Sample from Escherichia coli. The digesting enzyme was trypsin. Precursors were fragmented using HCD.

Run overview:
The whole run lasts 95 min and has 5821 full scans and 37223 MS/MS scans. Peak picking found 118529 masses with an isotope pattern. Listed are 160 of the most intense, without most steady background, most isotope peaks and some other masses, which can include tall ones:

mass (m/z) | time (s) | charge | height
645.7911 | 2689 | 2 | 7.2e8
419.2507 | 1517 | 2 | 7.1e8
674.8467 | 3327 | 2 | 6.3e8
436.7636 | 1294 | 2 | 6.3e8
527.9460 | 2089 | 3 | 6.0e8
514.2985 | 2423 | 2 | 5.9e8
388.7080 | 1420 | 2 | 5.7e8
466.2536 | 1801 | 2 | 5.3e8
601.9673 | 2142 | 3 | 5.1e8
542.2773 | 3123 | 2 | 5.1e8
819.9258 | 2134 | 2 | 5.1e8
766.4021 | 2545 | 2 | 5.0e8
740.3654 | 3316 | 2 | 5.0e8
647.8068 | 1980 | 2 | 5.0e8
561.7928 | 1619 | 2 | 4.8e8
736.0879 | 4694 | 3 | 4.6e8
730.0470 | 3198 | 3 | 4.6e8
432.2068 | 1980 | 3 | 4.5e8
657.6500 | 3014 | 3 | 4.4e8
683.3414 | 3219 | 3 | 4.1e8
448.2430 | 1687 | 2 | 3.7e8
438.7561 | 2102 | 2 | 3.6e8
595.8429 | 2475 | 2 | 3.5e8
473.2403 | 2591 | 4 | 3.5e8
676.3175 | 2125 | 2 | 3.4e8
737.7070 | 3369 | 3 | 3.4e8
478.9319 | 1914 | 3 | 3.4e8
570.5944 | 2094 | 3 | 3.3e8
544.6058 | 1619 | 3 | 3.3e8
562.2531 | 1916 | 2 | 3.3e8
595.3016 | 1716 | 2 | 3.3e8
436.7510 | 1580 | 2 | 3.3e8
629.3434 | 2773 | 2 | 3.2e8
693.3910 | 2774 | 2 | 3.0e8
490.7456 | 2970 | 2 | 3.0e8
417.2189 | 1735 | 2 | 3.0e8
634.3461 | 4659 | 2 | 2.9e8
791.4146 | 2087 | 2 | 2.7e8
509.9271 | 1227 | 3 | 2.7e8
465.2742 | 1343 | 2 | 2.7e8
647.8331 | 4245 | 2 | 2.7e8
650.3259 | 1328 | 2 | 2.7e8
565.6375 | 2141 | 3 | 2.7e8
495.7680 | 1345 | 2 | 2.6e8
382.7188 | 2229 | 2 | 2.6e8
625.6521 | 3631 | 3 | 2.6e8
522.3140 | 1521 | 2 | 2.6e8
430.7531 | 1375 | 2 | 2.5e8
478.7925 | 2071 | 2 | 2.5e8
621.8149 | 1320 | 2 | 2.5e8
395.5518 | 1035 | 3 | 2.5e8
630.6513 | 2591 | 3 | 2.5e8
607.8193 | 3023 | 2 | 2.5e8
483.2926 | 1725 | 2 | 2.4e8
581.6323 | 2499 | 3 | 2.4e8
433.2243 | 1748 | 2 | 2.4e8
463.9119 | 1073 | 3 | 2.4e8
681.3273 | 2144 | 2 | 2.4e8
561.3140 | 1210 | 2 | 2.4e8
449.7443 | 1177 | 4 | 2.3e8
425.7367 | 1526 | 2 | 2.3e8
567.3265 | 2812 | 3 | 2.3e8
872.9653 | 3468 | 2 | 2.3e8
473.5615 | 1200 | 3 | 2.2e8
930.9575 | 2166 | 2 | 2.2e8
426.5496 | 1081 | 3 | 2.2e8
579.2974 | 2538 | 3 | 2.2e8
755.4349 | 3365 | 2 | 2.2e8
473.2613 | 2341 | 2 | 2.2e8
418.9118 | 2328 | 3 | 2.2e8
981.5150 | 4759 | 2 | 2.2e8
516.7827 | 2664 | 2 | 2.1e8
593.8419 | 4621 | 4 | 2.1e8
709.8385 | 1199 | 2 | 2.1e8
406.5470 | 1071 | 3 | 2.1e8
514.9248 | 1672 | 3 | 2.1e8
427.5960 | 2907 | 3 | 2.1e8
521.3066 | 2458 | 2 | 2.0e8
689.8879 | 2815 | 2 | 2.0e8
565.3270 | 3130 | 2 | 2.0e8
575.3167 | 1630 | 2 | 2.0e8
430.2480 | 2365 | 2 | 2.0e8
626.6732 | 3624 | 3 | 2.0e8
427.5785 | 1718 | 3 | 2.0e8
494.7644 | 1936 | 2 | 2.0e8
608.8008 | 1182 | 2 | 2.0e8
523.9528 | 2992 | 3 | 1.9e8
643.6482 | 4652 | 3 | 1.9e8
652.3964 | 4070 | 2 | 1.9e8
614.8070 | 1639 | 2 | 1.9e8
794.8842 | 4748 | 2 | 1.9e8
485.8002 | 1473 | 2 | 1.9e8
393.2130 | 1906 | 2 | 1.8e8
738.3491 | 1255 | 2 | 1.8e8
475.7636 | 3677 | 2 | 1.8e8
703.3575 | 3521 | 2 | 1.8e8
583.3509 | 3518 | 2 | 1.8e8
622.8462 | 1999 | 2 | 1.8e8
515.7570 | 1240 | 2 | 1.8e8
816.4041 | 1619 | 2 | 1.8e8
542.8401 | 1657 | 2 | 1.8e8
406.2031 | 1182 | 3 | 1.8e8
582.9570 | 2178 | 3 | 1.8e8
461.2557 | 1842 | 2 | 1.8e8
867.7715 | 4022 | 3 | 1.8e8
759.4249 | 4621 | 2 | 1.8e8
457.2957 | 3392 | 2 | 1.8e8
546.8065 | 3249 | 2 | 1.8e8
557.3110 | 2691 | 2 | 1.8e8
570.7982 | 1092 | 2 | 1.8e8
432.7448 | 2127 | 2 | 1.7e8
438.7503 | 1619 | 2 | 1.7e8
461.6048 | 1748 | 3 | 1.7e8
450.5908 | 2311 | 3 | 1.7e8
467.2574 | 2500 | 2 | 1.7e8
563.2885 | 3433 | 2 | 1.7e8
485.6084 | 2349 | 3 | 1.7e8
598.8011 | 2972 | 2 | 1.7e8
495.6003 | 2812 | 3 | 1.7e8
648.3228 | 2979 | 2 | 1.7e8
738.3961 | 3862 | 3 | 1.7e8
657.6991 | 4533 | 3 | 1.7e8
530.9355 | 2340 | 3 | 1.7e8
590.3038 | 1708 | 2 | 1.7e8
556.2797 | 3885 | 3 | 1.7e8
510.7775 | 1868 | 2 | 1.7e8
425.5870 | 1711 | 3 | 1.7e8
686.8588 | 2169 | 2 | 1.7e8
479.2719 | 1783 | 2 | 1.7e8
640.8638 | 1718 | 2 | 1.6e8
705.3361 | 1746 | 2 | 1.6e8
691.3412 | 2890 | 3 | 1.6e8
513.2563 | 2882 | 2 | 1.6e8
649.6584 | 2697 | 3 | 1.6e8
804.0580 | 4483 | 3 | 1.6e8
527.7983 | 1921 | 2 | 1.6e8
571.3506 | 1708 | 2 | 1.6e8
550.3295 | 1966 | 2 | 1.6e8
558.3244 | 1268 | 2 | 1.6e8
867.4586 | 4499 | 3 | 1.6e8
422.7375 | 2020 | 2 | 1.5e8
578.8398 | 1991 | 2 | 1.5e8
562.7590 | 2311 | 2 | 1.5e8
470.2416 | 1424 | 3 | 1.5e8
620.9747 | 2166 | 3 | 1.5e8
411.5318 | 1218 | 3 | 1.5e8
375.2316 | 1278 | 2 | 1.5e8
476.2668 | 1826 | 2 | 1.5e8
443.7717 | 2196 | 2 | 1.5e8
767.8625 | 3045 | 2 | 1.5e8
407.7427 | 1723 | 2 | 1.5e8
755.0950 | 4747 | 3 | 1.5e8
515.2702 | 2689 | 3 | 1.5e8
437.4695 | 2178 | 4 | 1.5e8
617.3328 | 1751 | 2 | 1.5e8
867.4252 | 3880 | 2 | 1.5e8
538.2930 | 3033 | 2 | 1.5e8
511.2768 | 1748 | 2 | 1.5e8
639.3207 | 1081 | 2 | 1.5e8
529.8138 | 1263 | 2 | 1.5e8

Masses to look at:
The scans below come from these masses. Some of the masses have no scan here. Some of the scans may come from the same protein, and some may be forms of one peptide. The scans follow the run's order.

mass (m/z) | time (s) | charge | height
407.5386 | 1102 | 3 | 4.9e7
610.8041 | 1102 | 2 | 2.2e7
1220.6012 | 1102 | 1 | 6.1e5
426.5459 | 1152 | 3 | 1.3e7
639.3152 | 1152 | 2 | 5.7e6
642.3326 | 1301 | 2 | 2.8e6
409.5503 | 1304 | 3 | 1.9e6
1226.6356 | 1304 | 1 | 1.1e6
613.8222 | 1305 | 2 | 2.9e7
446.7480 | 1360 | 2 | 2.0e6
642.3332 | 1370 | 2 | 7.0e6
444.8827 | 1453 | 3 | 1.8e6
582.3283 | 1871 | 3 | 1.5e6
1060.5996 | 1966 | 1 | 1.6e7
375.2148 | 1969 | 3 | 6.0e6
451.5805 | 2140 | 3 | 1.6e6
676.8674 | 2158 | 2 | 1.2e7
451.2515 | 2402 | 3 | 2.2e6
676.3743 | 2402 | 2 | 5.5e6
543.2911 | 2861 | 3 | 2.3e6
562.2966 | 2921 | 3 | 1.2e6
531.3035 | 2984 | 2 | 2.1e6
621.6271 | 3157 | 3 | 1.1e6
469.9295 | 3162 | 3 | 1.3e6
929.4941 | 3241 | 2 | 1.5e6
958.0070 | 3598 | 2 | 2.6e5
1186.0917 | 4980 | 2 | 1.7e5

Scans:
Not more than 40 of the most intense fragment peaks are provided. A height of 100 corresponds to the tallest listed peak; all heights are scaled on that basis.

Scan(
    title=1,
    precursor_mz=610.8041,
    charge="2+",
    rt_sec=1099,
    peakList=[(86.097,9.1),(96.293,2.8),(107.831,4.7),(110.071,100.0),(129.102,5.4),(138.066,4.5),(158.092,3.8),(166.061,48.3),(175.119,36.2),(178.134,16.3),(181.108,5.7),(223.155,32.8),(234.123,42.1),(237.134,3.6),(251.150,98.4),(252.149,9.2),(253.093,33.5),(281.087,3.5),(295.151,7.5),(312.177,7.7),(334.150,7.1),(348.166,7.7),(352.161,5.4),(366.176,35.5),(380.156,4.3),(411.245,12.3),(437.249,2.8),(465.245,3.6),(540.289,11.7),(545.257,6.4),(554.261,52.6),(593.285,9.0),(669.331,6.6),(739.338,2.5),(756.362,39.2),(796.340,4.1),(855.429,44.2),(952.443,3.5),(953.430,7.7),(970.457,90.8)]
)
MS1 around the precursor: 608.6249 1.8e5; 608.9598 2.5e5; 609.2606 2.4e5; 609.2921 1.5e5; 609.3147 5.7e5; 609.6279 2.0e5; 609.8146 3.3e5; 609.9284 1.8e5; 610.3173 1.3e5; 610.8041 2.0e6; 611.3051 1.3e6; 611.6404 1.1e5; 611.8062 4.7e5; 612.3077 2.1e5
Shortlist: {"LHDVSEEVHR": "99%"}
Ions assigned: 86.097 [imm. L/I], 110.071 [imm. H], 158.092 [y1-NH3+], 175.119 [y1+], 223.155 [a2+], 237.134 [internal VH], 251.150 [b2+], 253.093 [internal HD], 295.151 [y2-NH3+], 312.177 [y2+], 348.166 [b3-H2O+], 352.161 [internal HDV], 366.176 [b3+], 411.245 [y3+], 437.249 [a4+], 465.245 [b4+], 540.289 [y4+], 545.257 [y9-H2O++], 554.261 [y9++], 669.331 [y5+], 739.338 [y6-NH3+], 756.362 [y6+], 855.429 [y7+], 952.443 [y8-H2O+], 953.430 [y8-NH3+], 970.457 [y8+]

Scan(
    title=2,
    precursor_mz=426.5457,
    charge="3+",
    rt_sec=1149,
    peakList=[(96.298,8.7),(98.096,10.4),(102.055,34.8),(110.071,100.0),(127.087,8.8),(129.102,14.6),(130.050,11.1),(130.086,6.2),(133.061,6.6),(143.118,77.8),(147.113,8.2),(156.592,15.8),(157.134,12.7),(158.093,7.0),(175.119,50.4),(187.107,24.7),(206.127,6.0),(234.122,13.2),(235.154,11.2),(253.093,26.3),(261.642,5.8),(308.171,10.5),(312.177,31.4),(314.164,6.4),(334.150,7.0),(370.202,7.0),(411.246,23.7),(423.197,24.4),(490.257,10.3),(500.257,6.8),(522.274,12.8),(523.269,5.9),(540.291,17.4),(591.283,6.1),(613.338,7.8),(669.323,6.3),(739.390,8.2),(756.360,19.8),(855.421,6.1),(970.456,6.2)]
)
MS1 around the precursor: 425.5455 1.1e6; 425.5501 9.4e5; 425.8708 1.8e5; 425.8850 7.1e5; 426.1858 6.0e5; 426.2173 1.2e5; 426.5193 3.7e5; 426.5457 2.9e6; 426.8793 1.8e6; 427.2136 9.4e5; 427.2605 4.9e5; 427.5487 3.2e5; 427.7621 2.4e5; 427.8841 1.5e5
Relative to scan 1, the neutral mass is about 57.02 Da heavier. The peaks in common include that scan's y1+, y2+, y3+, y4+, y5+, y6+ and y8+. Shifted by that mass: that scan's b2+ to 308.171, b3+ to 423.197.
Shortlist: {"(+57.02)-LHDVSEEVHR": "70%"}
Ions assigned: 102.055 [imm. E], 110.071 [imm. H], 143.118 [a1+], 156.592 [y2++], 158.093 [y1-NH3+], 175.119 [y1+], 187.107 [internal VS], 206.127 [y3++], 253.093 [internal HD], 261.642 [y4-H2O++], 308.171 [b2+], 312.177 [y2+], 411.246 [y3+], 423.197 [b3+], 522.274 [y4-H2O+], 540.291 [y4+], 591.283 [b5-H2O+], 669.323 [y5+], 756.360 [y6+], 970.456 [y8+]

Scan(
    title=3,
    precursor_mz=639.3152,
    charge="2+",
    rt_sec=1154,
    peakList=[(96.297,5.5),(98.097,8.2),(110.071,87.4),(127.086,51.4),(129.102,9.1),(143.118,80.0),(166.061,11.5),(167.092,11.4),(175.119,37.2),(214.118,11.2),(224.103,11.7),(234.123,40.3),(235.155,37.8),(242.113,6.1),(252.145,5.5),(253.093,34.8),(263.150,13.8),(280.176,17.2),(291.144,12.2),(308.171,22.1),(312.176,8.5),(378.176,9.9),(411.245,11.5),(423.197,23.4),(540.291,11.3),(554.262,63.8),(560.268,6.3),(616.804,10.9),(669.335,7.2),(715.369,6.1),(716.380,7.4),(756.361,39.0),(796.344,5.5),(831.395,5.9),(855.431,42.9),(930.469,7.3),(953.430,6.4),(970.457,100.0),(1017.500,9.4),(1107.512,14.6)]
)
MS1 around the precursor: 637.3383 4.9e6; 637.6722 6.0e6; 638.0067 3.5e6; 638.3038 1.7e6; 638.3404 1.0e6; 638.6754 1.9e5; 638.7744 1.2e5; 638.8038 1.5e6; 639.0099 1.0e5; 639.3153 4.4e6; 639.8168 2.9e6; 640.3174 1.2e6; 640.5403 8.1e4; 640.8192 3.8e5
Compared with scan 1, this peptide measures about 57.02 Da heavier. Shared peaks include that scan's y2+, y3+, y4+, y5+, y6+, y7+, y8+ and y9++. Shifted by that mass: that scan's b2+ to 308.171, b3+ to 423.197.
Shortlist: {"(+57.02)-LHDVSEEVHR": "85%"}
Ions assigned: 110.071 [imm. H], 143.118 [a1+], 175.119 [y1+], 253.093 [internal HD], 280.176 [a2+], 308.171 [b2+], 312.176 [y2+], 411.245 [y3+], 423.197 [b3+], 540.291 [y4+], 554.262 [y9++], 669.335 [y5+], 756.361 [y6+], 855.431 [y7+], 953.430 [y8-NH3+], 970.457 [y8+], 1107.512 [y9+]

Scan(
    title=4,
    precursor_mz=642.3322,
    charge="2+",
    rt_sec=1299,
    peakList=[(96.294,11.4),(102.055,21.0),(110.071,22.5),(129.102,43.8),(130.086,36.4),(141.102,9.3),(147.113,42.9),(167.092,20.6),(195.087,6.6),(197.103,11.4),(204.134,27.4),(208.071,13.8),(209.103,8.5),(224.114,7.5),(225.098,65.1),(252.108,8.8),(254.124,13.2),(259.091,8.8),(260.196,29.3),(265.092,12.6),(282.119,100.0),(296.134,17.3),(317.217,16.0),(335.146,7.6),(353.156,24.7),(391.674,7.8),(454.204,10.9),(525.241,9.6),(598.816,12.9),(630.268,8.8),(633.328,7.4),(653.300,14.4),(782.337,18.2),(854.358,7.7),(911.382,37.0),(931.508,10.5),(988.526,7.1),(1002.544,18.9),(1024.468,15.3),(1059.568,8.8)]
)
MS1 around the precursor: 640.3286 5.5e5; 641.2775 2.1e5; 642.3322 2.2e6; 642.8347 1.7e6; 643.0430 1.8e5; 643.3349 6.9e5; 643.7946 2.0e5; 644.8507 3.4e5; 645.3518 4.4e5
Shortlist: no reliable match

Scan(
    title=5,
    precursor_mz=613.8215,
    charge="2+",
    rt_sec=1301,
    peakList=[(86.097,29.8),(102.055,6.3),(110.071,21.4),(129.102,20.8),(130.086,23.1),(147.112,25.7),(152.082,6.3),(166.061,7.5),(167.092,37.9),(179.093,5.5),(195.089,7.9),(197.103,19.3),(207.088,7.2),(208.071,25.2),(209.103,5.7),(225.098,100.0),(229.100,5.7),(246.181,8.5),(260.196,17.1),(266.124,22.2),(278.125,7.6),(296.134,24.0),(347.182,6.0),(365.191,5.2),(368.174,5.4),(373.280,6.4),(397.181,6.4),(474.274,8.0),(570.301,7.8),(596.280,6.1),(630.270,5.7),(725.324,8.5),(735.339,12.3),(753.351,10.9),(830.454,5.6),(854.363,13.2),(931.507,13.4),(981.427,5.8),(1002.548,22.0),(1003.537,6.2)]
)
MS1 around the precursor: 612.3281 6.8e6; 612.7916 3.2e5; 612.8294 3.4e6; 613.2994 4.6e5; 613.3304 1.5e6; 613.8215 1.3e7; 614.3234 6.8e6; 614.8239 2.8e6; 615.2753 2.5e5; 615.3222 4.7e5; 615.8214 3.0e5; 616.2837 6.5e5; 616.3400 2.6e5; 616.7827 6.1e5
Shortlist: {"SHATAQEEILK": "99%"}
Ions assigned: 86.097 [imm. L/I], 102.055 [imm. E], 110.071 [imm. H], 129.102 [y1-H2O+], 130.086 [y1-NH3+], 147.112 [y1+], 197.103 [a2+], 207.088 [b2-H2O+], 209.103 [internal HA], 225.098 [b2+], 260.196 [y2+], 278.125 [b3-H2O+], 296.134 [b3+], 373.280 [y3+], 397.181 [b4+], 570.301 [y10++], 596.280 [b6+], 725.324 [b7+], 830.454 [y7+], 854.363 [b8+], 931.507 [y8+], 1002.548 [y9+]

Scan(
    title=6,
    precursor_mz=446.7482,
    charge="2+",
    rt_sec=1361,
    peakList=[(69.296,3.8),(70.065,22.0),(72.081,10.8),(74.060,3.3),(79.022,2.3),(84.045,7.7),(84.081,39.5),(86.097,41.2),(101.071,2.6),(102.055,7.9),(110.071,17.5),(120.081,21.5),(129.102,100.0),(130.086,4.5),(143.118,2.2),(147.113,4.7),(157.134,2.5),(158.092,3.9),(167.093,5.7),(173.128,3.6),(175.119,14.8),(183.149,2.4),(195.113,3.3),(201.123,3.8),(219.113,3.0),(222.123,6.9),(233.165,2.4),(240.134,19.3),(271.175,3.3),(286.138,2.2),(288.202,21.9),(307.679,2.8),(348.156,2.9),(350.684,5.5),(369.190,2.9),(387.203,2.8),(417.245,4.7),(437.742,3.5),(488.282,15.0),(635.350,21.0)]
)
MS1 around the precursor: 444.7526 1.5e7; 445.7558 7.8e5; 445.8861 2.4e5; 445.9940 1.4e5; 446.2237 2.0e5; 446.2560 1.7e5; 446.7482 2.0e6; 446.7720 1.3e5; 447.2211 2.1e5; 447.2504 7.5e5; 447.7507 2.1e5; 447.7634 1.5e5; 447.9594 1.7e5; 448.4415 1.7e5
Shortlist: {"EKFAELR": "99%"}
Ions assigned: 84.045 [imm. E-H2O], 84.081 [imm. K-NH3], 86.097 [imm. L/I], 102.055 [a1+], 120.081 [imm. F], 158.092 [y1-NH3+], 175.119 [y1+], 219.113 [internal FA], 240.134 [b2-H2O+], 271.175 [y2-NH3+], 288.202 [y2+], 348.156 [internal FAE], 350.684 [b6-H2O++], 387.203 [b3-H2O+], 417.245 [y3+], 437.742 [precursor-H2O++], 488.282 [y4+], 635.350 [y5+]

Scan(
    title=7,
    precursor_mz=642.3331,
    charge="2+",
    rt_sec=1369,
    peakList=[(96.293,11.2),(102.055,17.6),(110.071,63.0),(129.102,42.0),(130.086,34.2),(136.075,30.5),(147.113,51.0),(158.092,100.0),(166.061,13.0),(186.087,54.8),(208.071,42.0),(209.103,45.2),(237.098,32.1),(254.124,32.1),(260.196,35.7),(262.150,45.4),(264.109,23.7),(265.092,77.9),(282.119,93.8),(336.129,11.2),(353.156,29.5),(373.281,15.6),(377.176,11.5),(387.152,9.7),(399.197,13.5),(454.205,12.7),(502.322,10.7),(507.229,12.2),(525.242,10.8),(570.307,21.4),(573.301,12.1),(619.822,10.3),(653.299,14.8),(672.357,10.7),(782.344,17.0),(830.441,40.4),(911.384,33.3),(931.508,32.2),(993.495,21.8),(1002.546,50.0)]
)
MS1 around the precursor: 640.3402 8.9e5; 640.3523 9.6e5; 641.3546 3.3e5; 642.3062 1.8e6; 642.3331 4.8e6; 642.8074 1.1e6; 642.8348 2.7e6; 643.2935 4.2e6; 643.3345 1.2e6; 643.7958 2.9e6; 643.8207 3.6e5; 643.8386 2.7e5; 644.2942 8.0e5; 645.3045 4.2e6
Against scan 5, the neutral mass is about 57.02 Da heavier. Recurring here: scan 5's y1+, y2+, y3+, y8+, y9+ and y10++. Moved by the same mass: scan 5's b2+ to 282.119, b3+ to 353.156, b4+ to 454.205, b6+ to 653.299, b7+ to 782.344.
Shortlist: {"(+57.02)-SHATAQEEILK": "80%", "SH(+57.02)ATAQEEILK": "5%"}
Ions assigned under the best match: 102.055 [imm. E], 110.071 [imm. H], 129.102 [y1-H2O+], 130.086 [y1-NH3+], 147.113 [y1+], 209.103 [internal HA], 254.124 [a2+], 260.196 [y2+], 264.109 [b2-H2O+], 282.119 [b2+], 353.156 [b3+], 373.281 [y3+], 387.152 [internal QEE], 454.205 [b4+], 502.322 [y4+], 507.229 [b5-H2O+], 525.242 [b5+], 570.307 [y10++], 653.299 [b6+], 782.344 [b7+], 911.384 [b8+], 931.508 [y8+], 1002.546 [y9+]

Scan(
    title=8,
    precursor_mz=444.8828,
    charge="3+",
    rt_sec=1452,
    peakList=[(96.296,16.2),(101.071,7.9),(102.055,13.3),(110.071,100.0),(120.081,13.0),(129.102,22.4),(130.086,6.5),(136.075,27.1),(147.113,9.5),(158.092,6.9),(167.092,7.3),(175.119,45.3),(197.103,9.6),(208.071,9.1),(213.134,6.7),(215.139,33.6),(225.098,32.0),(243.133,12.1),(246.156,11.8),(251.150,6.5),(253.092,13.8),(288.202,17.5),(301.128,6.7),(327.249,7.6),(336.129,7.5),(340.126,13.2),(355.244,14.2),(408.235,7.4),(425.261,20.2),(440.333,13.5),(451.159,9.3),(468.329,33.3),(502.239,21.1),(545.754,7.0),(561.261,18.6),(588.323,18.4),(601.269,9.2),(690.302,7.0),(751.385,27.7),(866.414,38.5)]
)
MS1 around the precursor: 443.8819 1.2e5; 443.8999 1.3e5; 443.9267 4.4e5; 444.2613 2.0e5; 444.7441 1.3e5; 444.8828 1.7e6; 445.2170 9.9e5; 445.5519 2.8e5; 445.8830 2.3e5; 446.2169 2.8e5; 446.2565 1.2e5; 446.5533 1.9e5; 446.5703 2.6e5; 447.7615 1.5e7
Shortlist: {"LESHDYYHLR": "99%"}
Ions assigned: 102.055 [imm. E], 110.071 [imm. H], 136.075 [imm. Y], 158.092 [y1-NH3+], 175.119 [y1+], 197.103 [internal SH-CO], 213.134 [y3++], 215.139 [a2+], 225.098 [internal SH], 243.133 [b2+], 251.150 [internal HL], 253.092 [internal HD], 288.202 [y2+], 301.128 [internal YH], 340.126 [internal SHD], 408.235 [y3-NH3+], 425.261 [y3+], 502.239 [y7++], 545.754 [y8++], 588.323 [y4+], 601.269 [y9-H2O++], 751.385 [y5+], 866.414 [y6+]

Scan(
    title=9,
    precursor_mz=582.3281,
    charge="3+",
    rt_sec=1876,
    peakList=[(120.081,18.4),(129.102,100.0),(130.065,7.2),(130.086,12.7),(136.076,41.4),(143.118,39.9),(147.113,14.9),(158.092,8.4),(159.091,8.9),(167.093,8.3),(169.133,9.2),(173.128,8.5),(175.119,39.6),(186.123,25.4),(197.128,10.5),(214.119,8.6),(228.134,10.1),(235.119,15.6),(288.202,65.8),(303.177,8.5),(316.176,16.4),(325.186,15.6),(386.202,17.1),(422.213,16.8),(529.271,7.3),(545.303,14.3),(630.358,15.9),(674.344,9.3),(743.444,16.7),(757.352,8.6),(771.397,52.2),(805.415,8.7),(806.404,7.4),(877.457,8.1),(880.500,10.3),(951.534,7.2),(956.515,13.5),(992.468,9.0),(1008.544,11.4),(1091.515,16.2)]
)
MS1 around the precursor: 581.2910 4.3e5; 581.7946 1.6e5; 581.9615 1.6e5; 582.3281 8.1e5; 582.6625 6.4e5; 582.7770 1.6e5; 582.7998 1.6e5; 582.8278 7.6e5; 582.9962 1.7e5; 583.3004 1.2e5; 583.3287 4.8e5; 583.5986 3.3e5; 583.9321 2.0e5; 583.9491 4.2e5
Shortlist: {"HPVQITIGKPEELQR": "99%"}
Ions assigned: 158.092 [y1-NH3+], 175.119 [y1+], 235.119 [b2+], 303.177 [y2+], 316.176 [b3-H2O+], 325.186 [internal PVQ], 386.202 [y6++], 545.303 [y4+], 674.344 [y5+], 771.397 [y6+], 956.515 [y8+]

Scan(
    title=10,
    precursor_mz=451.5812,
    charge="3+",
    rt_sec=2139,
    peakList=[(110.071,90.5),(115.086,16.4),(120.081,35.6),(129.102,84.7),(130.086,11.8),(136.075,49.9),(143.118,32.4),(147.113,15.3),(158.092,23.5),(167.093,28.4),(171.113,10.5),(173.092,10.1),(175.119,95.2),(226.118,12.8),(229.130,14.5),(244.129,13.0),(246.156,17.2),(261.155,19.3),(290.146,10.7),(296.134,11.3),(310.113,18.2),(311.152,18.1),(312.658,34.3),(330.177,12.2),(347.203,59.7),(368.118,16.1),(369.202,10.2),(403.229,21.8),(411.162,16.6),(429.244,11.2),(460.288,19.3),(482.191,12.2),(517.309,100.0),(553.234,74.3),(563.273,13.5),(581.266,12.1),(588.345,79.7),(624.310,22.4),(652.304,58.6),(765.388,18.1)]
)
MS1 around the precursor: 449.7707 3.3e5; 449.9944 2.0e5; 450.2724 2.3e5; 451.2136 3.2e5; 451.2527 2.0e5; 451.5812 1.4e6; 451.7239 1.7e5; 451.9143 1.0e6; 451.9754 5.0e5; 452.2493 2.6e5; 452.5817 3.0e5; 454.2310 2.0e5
Shortlist: {"(+57.02)-AATHDVLAGLTAR": "50%", "AATH(+57.02)DVLAGLTAR": "20%"}
Ions assigned under the best match: 110.071 [imm. H], 143.118 [internal GL-CO], 158.092 [y1-NH3+], 171.113 [internal GL], 173.092 [internal AT], 175.119 [y1+], 229.130 [y2-NH3+], 246.156 [y2+], 330.177 [y3-NH3+], 347.203 [y3+], 460.288 [y4+], 517.309 [y5+], 553.234 [b5+], 588.345 [y6+], 624.310 [a6+], 652.304 [b6+], 765.388 [b7+]

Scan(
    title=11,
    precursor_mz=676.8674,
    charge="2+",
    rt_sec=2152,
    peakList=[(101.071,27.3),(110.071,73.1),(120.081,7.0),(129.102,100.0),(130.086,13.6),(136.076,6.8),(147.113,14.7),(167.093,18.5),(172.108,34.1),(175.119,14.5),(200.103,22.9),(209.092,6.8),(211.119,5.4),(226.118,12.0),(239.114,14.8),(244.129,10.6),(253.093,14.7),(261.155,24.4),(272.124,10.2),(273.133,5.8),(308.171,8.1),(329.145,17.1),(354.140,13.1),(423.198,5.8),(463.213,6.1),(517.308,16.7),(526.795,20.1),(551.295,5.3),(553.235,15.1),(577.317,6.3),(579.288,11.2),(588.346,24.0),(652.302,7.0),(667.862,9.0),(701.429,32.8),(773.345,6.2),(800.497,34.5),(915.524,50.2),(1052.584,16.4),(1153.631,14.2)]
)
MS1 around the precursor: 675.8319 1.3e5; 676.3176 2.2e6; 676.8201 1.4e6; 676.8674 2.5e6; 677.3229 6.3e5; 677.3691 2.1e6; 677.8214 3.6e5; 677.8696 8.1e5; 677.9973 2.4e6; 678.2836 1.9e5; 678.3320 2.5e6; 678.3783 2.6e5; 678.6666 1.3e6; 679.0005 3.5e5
Shortlist: {"(+57.02)-AATHDVLAGLTAR": "70%"}
Ions assigned: 101.071 [a1+], 110.071 [imm. H], 172.108 [a2+], 175.119 [y1+], 200.103 [b2+], 211.119 [internal TH-CO], 239.114 [internal TH], 253.093 [internal HD], 354.140 [internal THD], 517.308 [y5+], 526.795 [y10++], 553.235 [b5+], 577.317 [y11++], 588.346 [y6+], 652.302 [b6+], 667.862 [precursor-H2O++], 701.429 [y7+], 800.497 [y8+], 915.524 [y9+], 1052.584 [y10+], 1153.631 [y11+]

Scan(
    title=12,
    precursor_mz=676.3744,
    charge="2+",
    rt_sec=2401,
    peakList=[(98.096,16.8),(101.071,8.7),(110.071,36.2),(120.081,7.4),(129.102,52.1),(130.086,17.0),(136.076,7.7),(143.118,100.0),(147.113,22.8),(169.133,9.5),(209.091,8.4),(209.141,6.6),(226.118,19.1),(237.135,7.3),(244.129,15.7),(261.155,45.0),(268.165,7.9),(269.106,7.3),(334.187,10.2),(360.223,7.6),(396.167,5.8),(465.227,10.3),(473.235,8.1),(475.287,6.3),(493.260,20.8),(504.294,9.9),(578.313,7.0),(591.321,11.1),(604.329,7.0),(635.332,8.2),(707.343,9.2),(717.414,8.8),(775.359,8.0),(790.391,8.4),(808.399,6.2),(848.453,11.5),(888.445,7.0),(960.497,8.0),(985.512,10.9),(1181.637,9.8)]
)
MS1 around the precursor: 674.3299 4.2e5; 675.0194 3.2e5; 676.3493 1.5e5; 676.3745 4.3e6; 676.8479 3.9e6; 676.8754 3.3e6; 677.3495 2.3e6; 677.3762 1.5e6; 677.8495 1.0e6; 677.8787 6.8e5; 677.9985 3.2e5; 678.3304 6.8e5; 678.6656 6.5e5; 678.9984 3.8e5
Shortlist: {"(+57.02)-IPVHMIETINK": "90%"}
Ions assigned: 110.071 [imm. H], 129.102 [y1-H2O+], 130.086 [y1-NH3+], 143.118 [a1+], 147.113 [y1+], 209.141 [internal VH-CO], 237.135 [internal VH], 244.129 [y2-NH3+], 261.155 [y2+], 268.165 [b2+], 269.106 [internal HM], 334.187 [internal PVH], 465.227 [internal PVHM], 475.287 [y4+], 493.260 [y8++], 504.294 [b4+], 578.313 [internal PVHMI], 591.321 [y10++], 604.329 [y5+], 635.332 [b5+], 717.414 [y6+], 848.453 [y7+], 960.497 [b8-H2O+], 985.512 [y8+], 1181.637 [y10+]

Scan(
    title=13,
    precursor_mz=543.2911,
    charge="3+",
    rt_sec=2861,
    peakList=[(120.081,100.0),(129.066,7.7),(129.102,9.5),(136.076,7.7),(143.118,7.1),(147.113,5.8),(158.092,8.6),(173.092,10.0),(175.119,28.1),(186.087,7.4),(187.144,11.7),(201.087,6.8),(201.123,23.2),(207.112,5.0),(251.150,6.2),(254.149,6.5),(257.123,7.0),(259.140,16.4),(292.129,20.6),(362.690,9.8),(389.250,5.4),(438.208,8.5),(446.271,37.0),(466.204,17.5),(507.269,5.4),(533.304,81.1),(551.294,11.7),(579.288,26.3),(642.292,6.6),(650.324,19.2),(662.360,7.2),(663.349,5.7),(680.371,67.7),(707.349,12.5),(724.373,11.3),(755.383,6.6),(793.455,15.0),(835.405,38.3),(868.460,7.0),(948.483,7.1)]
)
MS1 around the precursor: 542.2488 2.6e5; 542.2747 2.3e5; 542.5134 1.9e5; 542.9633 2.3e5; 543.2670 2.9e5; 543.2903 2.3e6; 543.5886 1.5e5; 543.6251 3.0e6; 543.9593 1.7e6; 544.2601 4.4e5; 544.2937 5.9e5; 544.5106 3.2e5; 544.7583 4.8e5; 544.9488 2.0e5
Shortlist: {"AEQHLAGQIFSGLTR": "99%"}
Ions assigned: 120.081 [imm. F], 129.066 [internal AG], 158.092 [y1-NH3+], 173.092 [a2+], 175.119 [y1+], 186.087 [internal GQ], 201.087 [b2+], 251.150 [internal HL], 257.123 [internal AGQ], 259.140 [y2-NH3+], 292.129 [internal FSG], 389.250 [y3+], 438.208 [a4+], 446.271 [y4+], 466.204 [b4+], 533.304 [y5+], 551.294 [a5+], 579.288 [b5+], 650.324 [b6+], 662.360 [y6-H2O+], 663.349 [y6-NH3+], 680.371 [y6+], 707.349 [b7+], 793.455 [y7+], 835.405 [b8+], 948.483 [b9+]

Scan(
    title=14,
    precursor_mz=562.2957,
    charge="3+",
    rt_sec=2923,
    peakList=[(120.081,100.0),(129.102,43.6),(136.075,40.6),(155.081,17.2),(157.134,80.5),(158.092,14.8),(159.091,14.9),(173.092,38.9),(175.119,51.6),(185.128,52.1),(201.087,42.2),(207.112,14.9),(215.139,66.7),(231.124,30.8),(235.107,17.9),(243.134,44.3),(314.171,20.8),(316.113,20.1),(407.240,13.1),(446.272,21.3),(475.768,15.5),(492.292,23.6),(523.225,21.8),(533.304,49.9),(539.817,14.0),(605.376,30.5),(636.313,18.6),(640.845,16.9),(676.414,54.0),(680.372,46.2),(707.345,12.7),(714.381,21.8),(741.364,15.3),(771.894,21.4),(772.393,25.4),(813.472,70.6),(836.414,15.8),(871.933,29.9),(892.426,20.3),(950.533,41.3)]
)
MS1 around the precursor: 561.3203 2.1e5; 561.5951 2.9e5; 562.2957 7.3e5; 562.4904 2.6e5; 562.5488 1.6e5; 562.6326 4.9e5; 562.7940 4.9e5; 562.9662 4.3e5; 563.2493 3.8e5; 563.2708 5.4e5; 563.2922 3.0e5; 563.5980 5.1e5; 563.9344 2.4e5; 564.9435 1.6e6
Against scan 13, this peptide measures about 57.01 Da heavier. Recurring here: that scan's b2+, y1+, y4+, y5+ and y6+. Shifted by that mass: scan 13's b4+ to 523.225, b5+ to 636.313, b6+ to 707.345, b8+ to 892.426.
Shortlist: {"AEQH(+57.02)LAGQIFSGLTR": "55%", "(+57.02)-AEQHLAGQIFSGLTR": "15%"}
Ions assigned under the best match: 120.081 [imm. F], 158.092 [y1-NH3+], 173.092 [a2+], 175.119 [y1+], 201.087 [b2+], 446.272 [y4+], 523.225 [b4+], 533.304 [y5+], 636.313 [b5+], 680.372 [y6+], 707.345 [b6+], 892.426 [b8+]

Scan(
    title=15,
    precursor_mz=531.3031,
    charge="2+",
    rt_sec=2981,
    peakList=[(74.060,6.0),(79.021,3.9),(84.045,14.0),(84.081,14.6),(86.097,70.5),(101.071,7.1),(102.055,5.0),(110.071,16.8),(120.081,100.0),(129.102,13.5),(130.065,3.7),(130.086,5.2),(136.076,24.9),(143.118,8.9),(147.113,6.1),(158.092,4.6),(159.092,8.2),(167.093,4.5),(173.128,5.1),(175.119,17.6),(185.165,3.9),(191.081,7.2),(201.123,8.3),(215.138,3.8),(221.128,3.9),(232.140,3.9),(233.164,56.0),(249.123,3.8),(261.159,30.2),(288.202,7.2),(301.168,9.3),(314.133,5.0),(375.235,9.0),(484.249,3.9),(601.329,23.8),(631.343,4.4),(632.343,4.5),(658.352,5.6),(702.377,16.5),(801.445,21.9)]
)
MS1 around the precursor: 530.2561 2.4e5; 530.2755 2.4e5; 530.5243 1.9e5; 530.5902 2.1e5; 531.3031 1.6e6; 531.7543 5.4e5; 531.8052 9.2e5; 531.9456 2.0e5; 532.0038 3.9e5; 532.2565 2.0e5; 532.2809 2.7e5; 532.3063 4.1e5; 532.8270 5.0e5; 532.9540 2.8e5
Shortlist: {"FLVTPESLR": "99%"}
Ions assigned: 74.060 [imm. T], 84.045 [imm. E-H2O], 86.097 [imm. L/I], 102.055 [imm. E], 120.081 [imm. F], 158.092 [y1-NH3+], 173.128 [internal VT-CO], 175.119 [y1+], 201.123 [internal VT], 233.164 [a2+], 261.159 [b2+], 288.202 [y2+], 301.168 [y5++], 314.133 [internal PES], 375.235 [y3+], 601.329 [y5+], 702.377 [y6+], 801.445 [y7+]

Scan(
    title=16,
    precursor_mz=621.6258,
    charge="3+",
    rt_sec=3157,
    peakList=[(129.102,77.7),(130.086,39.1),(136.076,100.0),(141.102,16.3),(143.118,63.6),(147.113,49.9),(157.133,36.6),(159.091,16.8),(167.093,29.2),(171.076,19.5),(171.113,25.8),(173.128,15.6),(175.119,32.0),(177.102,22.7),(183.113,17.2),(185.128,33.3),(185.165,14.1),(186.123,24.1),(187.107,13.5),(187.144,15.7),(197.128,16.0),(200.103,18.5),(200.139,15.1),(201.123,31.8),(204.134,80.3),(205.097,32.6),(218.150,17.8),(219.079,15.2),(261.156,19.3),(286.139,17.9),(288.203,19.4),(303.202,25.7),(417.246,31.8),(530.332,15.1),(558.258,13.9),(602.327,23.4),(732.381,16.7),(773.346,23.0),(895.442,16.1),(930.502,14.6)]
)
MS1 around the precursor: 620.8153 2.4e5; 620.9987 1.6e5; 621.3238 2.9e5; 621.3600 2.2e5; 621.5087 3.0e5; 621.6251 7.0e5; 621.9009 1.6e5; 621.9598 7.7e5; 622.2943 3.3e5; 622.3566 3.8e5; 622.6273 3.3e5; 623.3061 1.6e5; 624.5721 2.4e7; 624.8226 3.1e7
Shortlist: none found

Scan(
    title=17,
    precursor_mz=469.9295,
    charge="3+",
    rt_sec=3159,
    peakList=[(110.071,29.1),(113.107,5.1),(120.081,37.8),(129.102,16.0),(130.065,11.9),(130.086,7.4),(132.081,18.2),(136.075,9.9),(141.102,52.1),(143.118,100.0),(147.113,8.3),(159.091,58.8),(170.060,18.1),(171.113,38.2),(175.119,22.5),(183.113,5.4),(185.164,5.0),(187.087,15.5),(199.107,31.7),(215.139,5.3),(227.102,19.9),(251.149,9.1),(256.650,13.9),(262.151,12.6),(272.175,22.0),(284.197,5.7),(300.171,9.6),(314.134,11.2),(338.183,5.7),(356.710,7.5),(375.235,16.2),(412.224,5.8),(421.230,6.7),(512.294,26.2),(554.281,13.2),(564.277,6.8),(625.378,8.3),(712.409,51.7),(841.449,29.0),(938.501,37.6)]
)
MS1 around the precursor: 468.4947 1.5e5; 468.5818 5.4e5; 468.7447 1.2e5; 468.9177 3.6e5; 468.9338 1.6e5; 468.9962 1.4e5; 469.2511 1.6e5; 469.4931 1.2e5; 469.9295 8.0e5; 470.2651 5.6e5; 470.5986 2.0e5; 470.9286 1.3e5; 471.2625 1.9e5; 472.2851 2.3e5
Shortlist: {"AVLWPESLHISR": "99%"}
Ions assigned: 110.071 [imm. H], 143.118 [a2+], 159.091 [imm. W], 171.113 [b2+], 175.119 [y1+], 199.107 [internal PE-CO], 227.102 [internal PE], 251.149 [internal LH], 256.650 [y4++], 262.151 [y2+], 272.175 [internal LW-CO], 284.197 [b3+], 300.171 [internal LW], 314.134 [internal PES], 338.183 [internal SLH], 356.710 [y6++], 375.235 [y3+], 412.224 [y7-H2O++], 421.230 [y7++], 512.294 [y4+], 554.281 [y9-NH3++], 564.277 [internal PESLH], 625.378 [y5+], 712.409 [y6+], 841.449 [y7+], 938.501 [y8+]

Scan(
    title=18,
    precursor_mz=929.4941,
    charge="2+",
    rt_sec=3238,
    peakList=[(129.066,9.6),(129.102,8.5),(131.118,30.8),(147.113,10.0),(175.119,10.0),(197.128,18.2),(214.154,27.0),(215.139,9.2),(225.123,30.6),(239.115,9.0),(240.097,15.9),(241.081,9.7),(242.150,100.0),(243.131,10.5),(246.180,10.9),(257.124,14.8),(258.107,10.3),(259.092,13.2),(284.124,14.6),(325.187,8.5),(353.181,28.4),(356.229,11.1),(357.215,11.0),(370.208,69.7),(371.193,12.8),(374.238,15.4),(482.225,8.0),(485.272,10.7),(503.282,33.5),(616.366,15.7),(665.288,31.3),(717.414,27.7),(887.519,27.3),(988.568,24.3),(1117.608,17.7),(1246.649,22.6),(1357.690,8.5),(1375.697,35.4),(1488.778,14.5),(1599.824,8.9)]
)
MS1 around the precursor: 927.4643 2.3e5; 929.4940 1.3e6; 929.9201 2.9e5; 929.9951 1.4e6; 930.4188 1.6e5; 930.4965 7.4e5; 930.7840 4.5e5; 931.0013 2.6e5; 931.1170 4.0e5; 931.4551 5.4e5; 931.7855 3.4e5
Shortlist: {"LQQIEEETGLTIEQVK": "99%"}
Ions assigned: 129.102 [y1-H2O+], 147.113 [y1+], 197.128 [internal LT-H2O], 214.154 [a2+], 215.139 [internal LT], 225.123 [b2-NH3+], 240.097 [internal EQ-H2O], 241.081 [internal EE-H2O], 242.150 [b2+], 243.131 [internal IE], 246.180 [y2+], 257.124 [internal QQ], 258.107 [internal EQ], 259.092 [internal EE], 353.181 [b3-NH3+], 356.229 [y3-H2O+], 357.215 [y3-NH3+], 370.208 [b3+], 371.193 [internal QIE], 374.238 [y3+], 485.272 [y4-H2O+], 503.282 [y4+], 616.366 [y5+], 717.414 [y6+], 887.519 [y8+], 988.568 [y9+], 1117.608 [y10+], 1246.649 [y11+], 1357.690 [y12-H2O+], 1375.697 [y12+], 1488.778 [y13+]

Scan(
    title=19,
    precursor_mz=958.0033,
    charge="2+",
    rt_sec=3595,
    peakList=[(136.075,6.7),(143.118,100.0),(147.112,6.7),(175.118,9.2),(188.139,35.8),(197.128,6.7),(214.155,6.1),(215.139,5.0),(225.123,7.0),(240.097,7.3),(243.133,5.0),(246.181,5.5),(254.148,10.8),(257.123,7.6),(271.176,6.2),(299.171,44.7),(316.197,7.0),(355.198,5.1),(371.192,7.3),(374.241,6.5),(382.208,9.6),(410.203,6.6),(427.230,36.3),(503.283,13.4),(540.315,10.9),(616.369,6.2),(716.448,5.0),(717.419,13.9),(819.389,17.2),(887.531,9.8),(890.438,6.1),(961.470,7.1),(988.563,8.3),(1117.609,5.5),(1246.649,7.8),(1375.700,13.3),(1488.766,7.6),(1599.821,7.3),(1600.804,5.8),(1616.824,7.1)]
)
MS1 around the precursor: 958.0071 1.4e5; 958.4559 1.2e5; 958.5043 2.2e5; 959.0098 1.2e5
Compared with scan 18, this peptide measures about 57.02 Da heavier. Shared peaks include scan 18's y5+, y6+, y8+, y9+, y10+, y11+, y12+ and y13+. Moved by the same mass: that scan's b2+ to 299.171, b3+ to 427.230.
Shortlist: {"(+57.02)-LQQIEEETGLTIEQVK": "70%"}
Ions assigned: 143.118 [a1+], 147.112 [y1+], 197.128 [internal LT-H2O], 215.139 [internal LT], 225.123 [internal IE-H2O], 243.133 [internal IE], 246.181 [y2+], 257.123 [internal QQ], 271.176 [a2+], 299.171 [b2+], 371.192 [internal QIE], 374.241 [y3+], 410.203 [b3-NH3+], 427.230 [b3+], 503.283 [y4+], 540.315 [b4+], 616.369 [y5+], 717.419 [y6+], 887.531 [y8+], 988.563 [y9+], 1117.609 [y10+], 1246.649 [y11+], 1375.700 [y12+], 1488.766 [y13+], 1599.821 [y14-NH3+], 1616.824 [y14+]

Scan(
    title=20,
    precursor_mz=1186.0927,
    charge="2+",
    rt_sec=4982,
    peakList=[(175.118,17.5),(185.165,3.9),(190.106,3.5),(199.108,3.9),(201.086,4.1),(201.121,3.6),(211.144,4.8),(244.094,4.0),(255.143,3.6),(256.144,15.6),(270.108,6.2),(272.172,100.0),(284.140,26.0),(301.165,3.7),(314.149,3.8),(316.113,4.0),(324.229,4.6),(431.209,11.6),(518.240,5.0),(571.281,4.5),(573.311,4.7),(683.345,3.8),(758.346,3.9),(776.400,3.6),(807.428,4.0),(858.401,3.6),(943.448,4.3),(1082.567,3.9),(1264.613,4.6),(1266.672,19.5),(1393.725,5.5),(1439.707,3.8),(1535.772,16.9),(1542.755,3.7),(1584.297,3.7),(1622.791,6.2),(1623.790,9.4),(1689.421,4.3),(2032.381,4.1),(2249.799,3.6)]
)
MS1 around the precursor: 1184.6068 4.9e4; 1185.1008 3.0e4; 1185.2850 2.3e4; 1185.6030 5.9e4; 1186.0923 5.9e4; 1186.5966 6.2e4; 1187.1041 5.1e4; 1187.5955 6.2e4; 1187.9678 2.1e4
Shortlist: {"GIFPWFSPGDPILWWSPDPR selected as M+1": "90%"}
Ions assigned: 175.118 [y1+], 211.144 [internal PI], 255.143 [y2-NH3+], 256.144 [internal PW-CO], 270.108 [internal PGD], 272.172 [y2+], 284.140 [internal PW], 324.229 [internal PIL], 431.209 [internal FPW], 518.240 [internal PWFS], 571.281 [y5+], 943.448 [y7+], 1266.672 [y10+], 1535.772 [y13+], 1622.791 [y14+], 1623.790 [y14+ isotope]

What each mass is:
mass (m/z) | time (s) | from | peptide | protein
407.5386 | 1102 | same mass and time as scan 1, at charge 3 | LHDVSEEVHR | rpoD
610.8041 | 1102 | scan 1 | LHDVSEEVHR | rpoD
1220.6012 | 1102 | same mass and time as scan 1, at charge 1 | LHDVSEEVHR | rpoD
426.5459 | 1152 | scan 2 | (+57.02)-LHDVSEEVHR (uncertain) | rpoD, if the peptide is right
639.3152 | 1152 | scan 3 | (+57.02)-LHDVSEEVHR | rpoD
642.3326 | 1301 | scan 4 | unassigned | -
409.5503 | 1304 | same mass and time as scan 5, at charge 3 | SHATAQEEILK | rpoD
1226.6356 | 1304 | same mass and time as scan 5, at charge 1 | SHATAQEEILK | rpoD
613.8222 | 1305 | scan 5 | SHATAQEEILK | rpoD
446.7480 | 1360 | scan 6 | EKFAELR | rpoD
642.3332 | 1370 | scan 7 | (+57.02)-SHATAQEEILK (site uncertain) | rpoD
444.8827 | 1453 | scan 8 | LESHDYYHLR | ybaE
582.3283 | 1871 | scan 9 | HPVQITIGKPEELQR | ybaE
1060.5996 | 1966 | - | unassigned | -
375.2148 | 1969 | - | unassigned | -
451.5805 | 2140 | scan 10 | (+57.02)-AATHDVLAGLTAR (only a guess) | rpoD, if the peptide is right
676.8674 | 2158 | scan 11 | (+57.02)-AATHDVLAGLTAR (uncertain) | rpoD, if the peptide is right
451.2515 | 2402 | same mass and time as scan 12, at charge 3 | (+57.02)-IPVHMIETINK | rpoD
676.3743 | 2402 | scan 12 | (+57.02)-IPVHMIETINK | rpoD
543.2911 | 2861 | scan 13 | AEQHLAGQIFSGLTR | ybaE
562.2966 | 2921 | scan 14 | AEQH(+57.02)LAGQIFSGLTR (uncertain) | ybaE, if the peptide is right
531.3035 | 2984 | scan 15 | FLVTPESLR | ybaE
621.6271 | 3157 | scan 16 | unassigned | -
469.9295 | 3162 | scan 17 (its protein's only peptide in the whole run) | AVLWPESLHISR | aat (rests on one peptide)
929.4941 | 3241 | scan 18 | LQQIEEETGLTIEQVK | rpoD
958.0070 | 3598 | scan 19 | (+57.02)-LQQIEEETGLTIEQVK (uncertain) | rpoD, if the peptide is right
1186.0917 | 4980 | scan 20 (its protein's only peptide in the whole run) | GIFPWFSPGDPILWWSPDPR selected as M+1 | aat (rests on one peptide)

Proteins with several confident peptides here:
- Scans 1, 3, 5, 6, 7, 12 and 18: 5 peptides of RNA polymerase sigma factor RpoD (rpoD, P00579). These scans cover residues 219-225, 241-251, 330-339, 344-359 and 452-462 of its 613 residues. Scans 2, 10, 11 and 19 may belong here too.
- Scans 8, 9, 13 and 15: 4 peptides of Uncharacterized protein YbaE (ybaE, P46890). These scans cover residues 69-77, 143-157, 281-290 and 316-330 of its 566 residues. Scan 14 may belong here too.
- Scans 17 and 20: 2 peptides of Leucyl/phenylalanyl-tRNA--protein transferase (aat, Q8X5I5). These scans cover residues 45-76 of its 234 residues.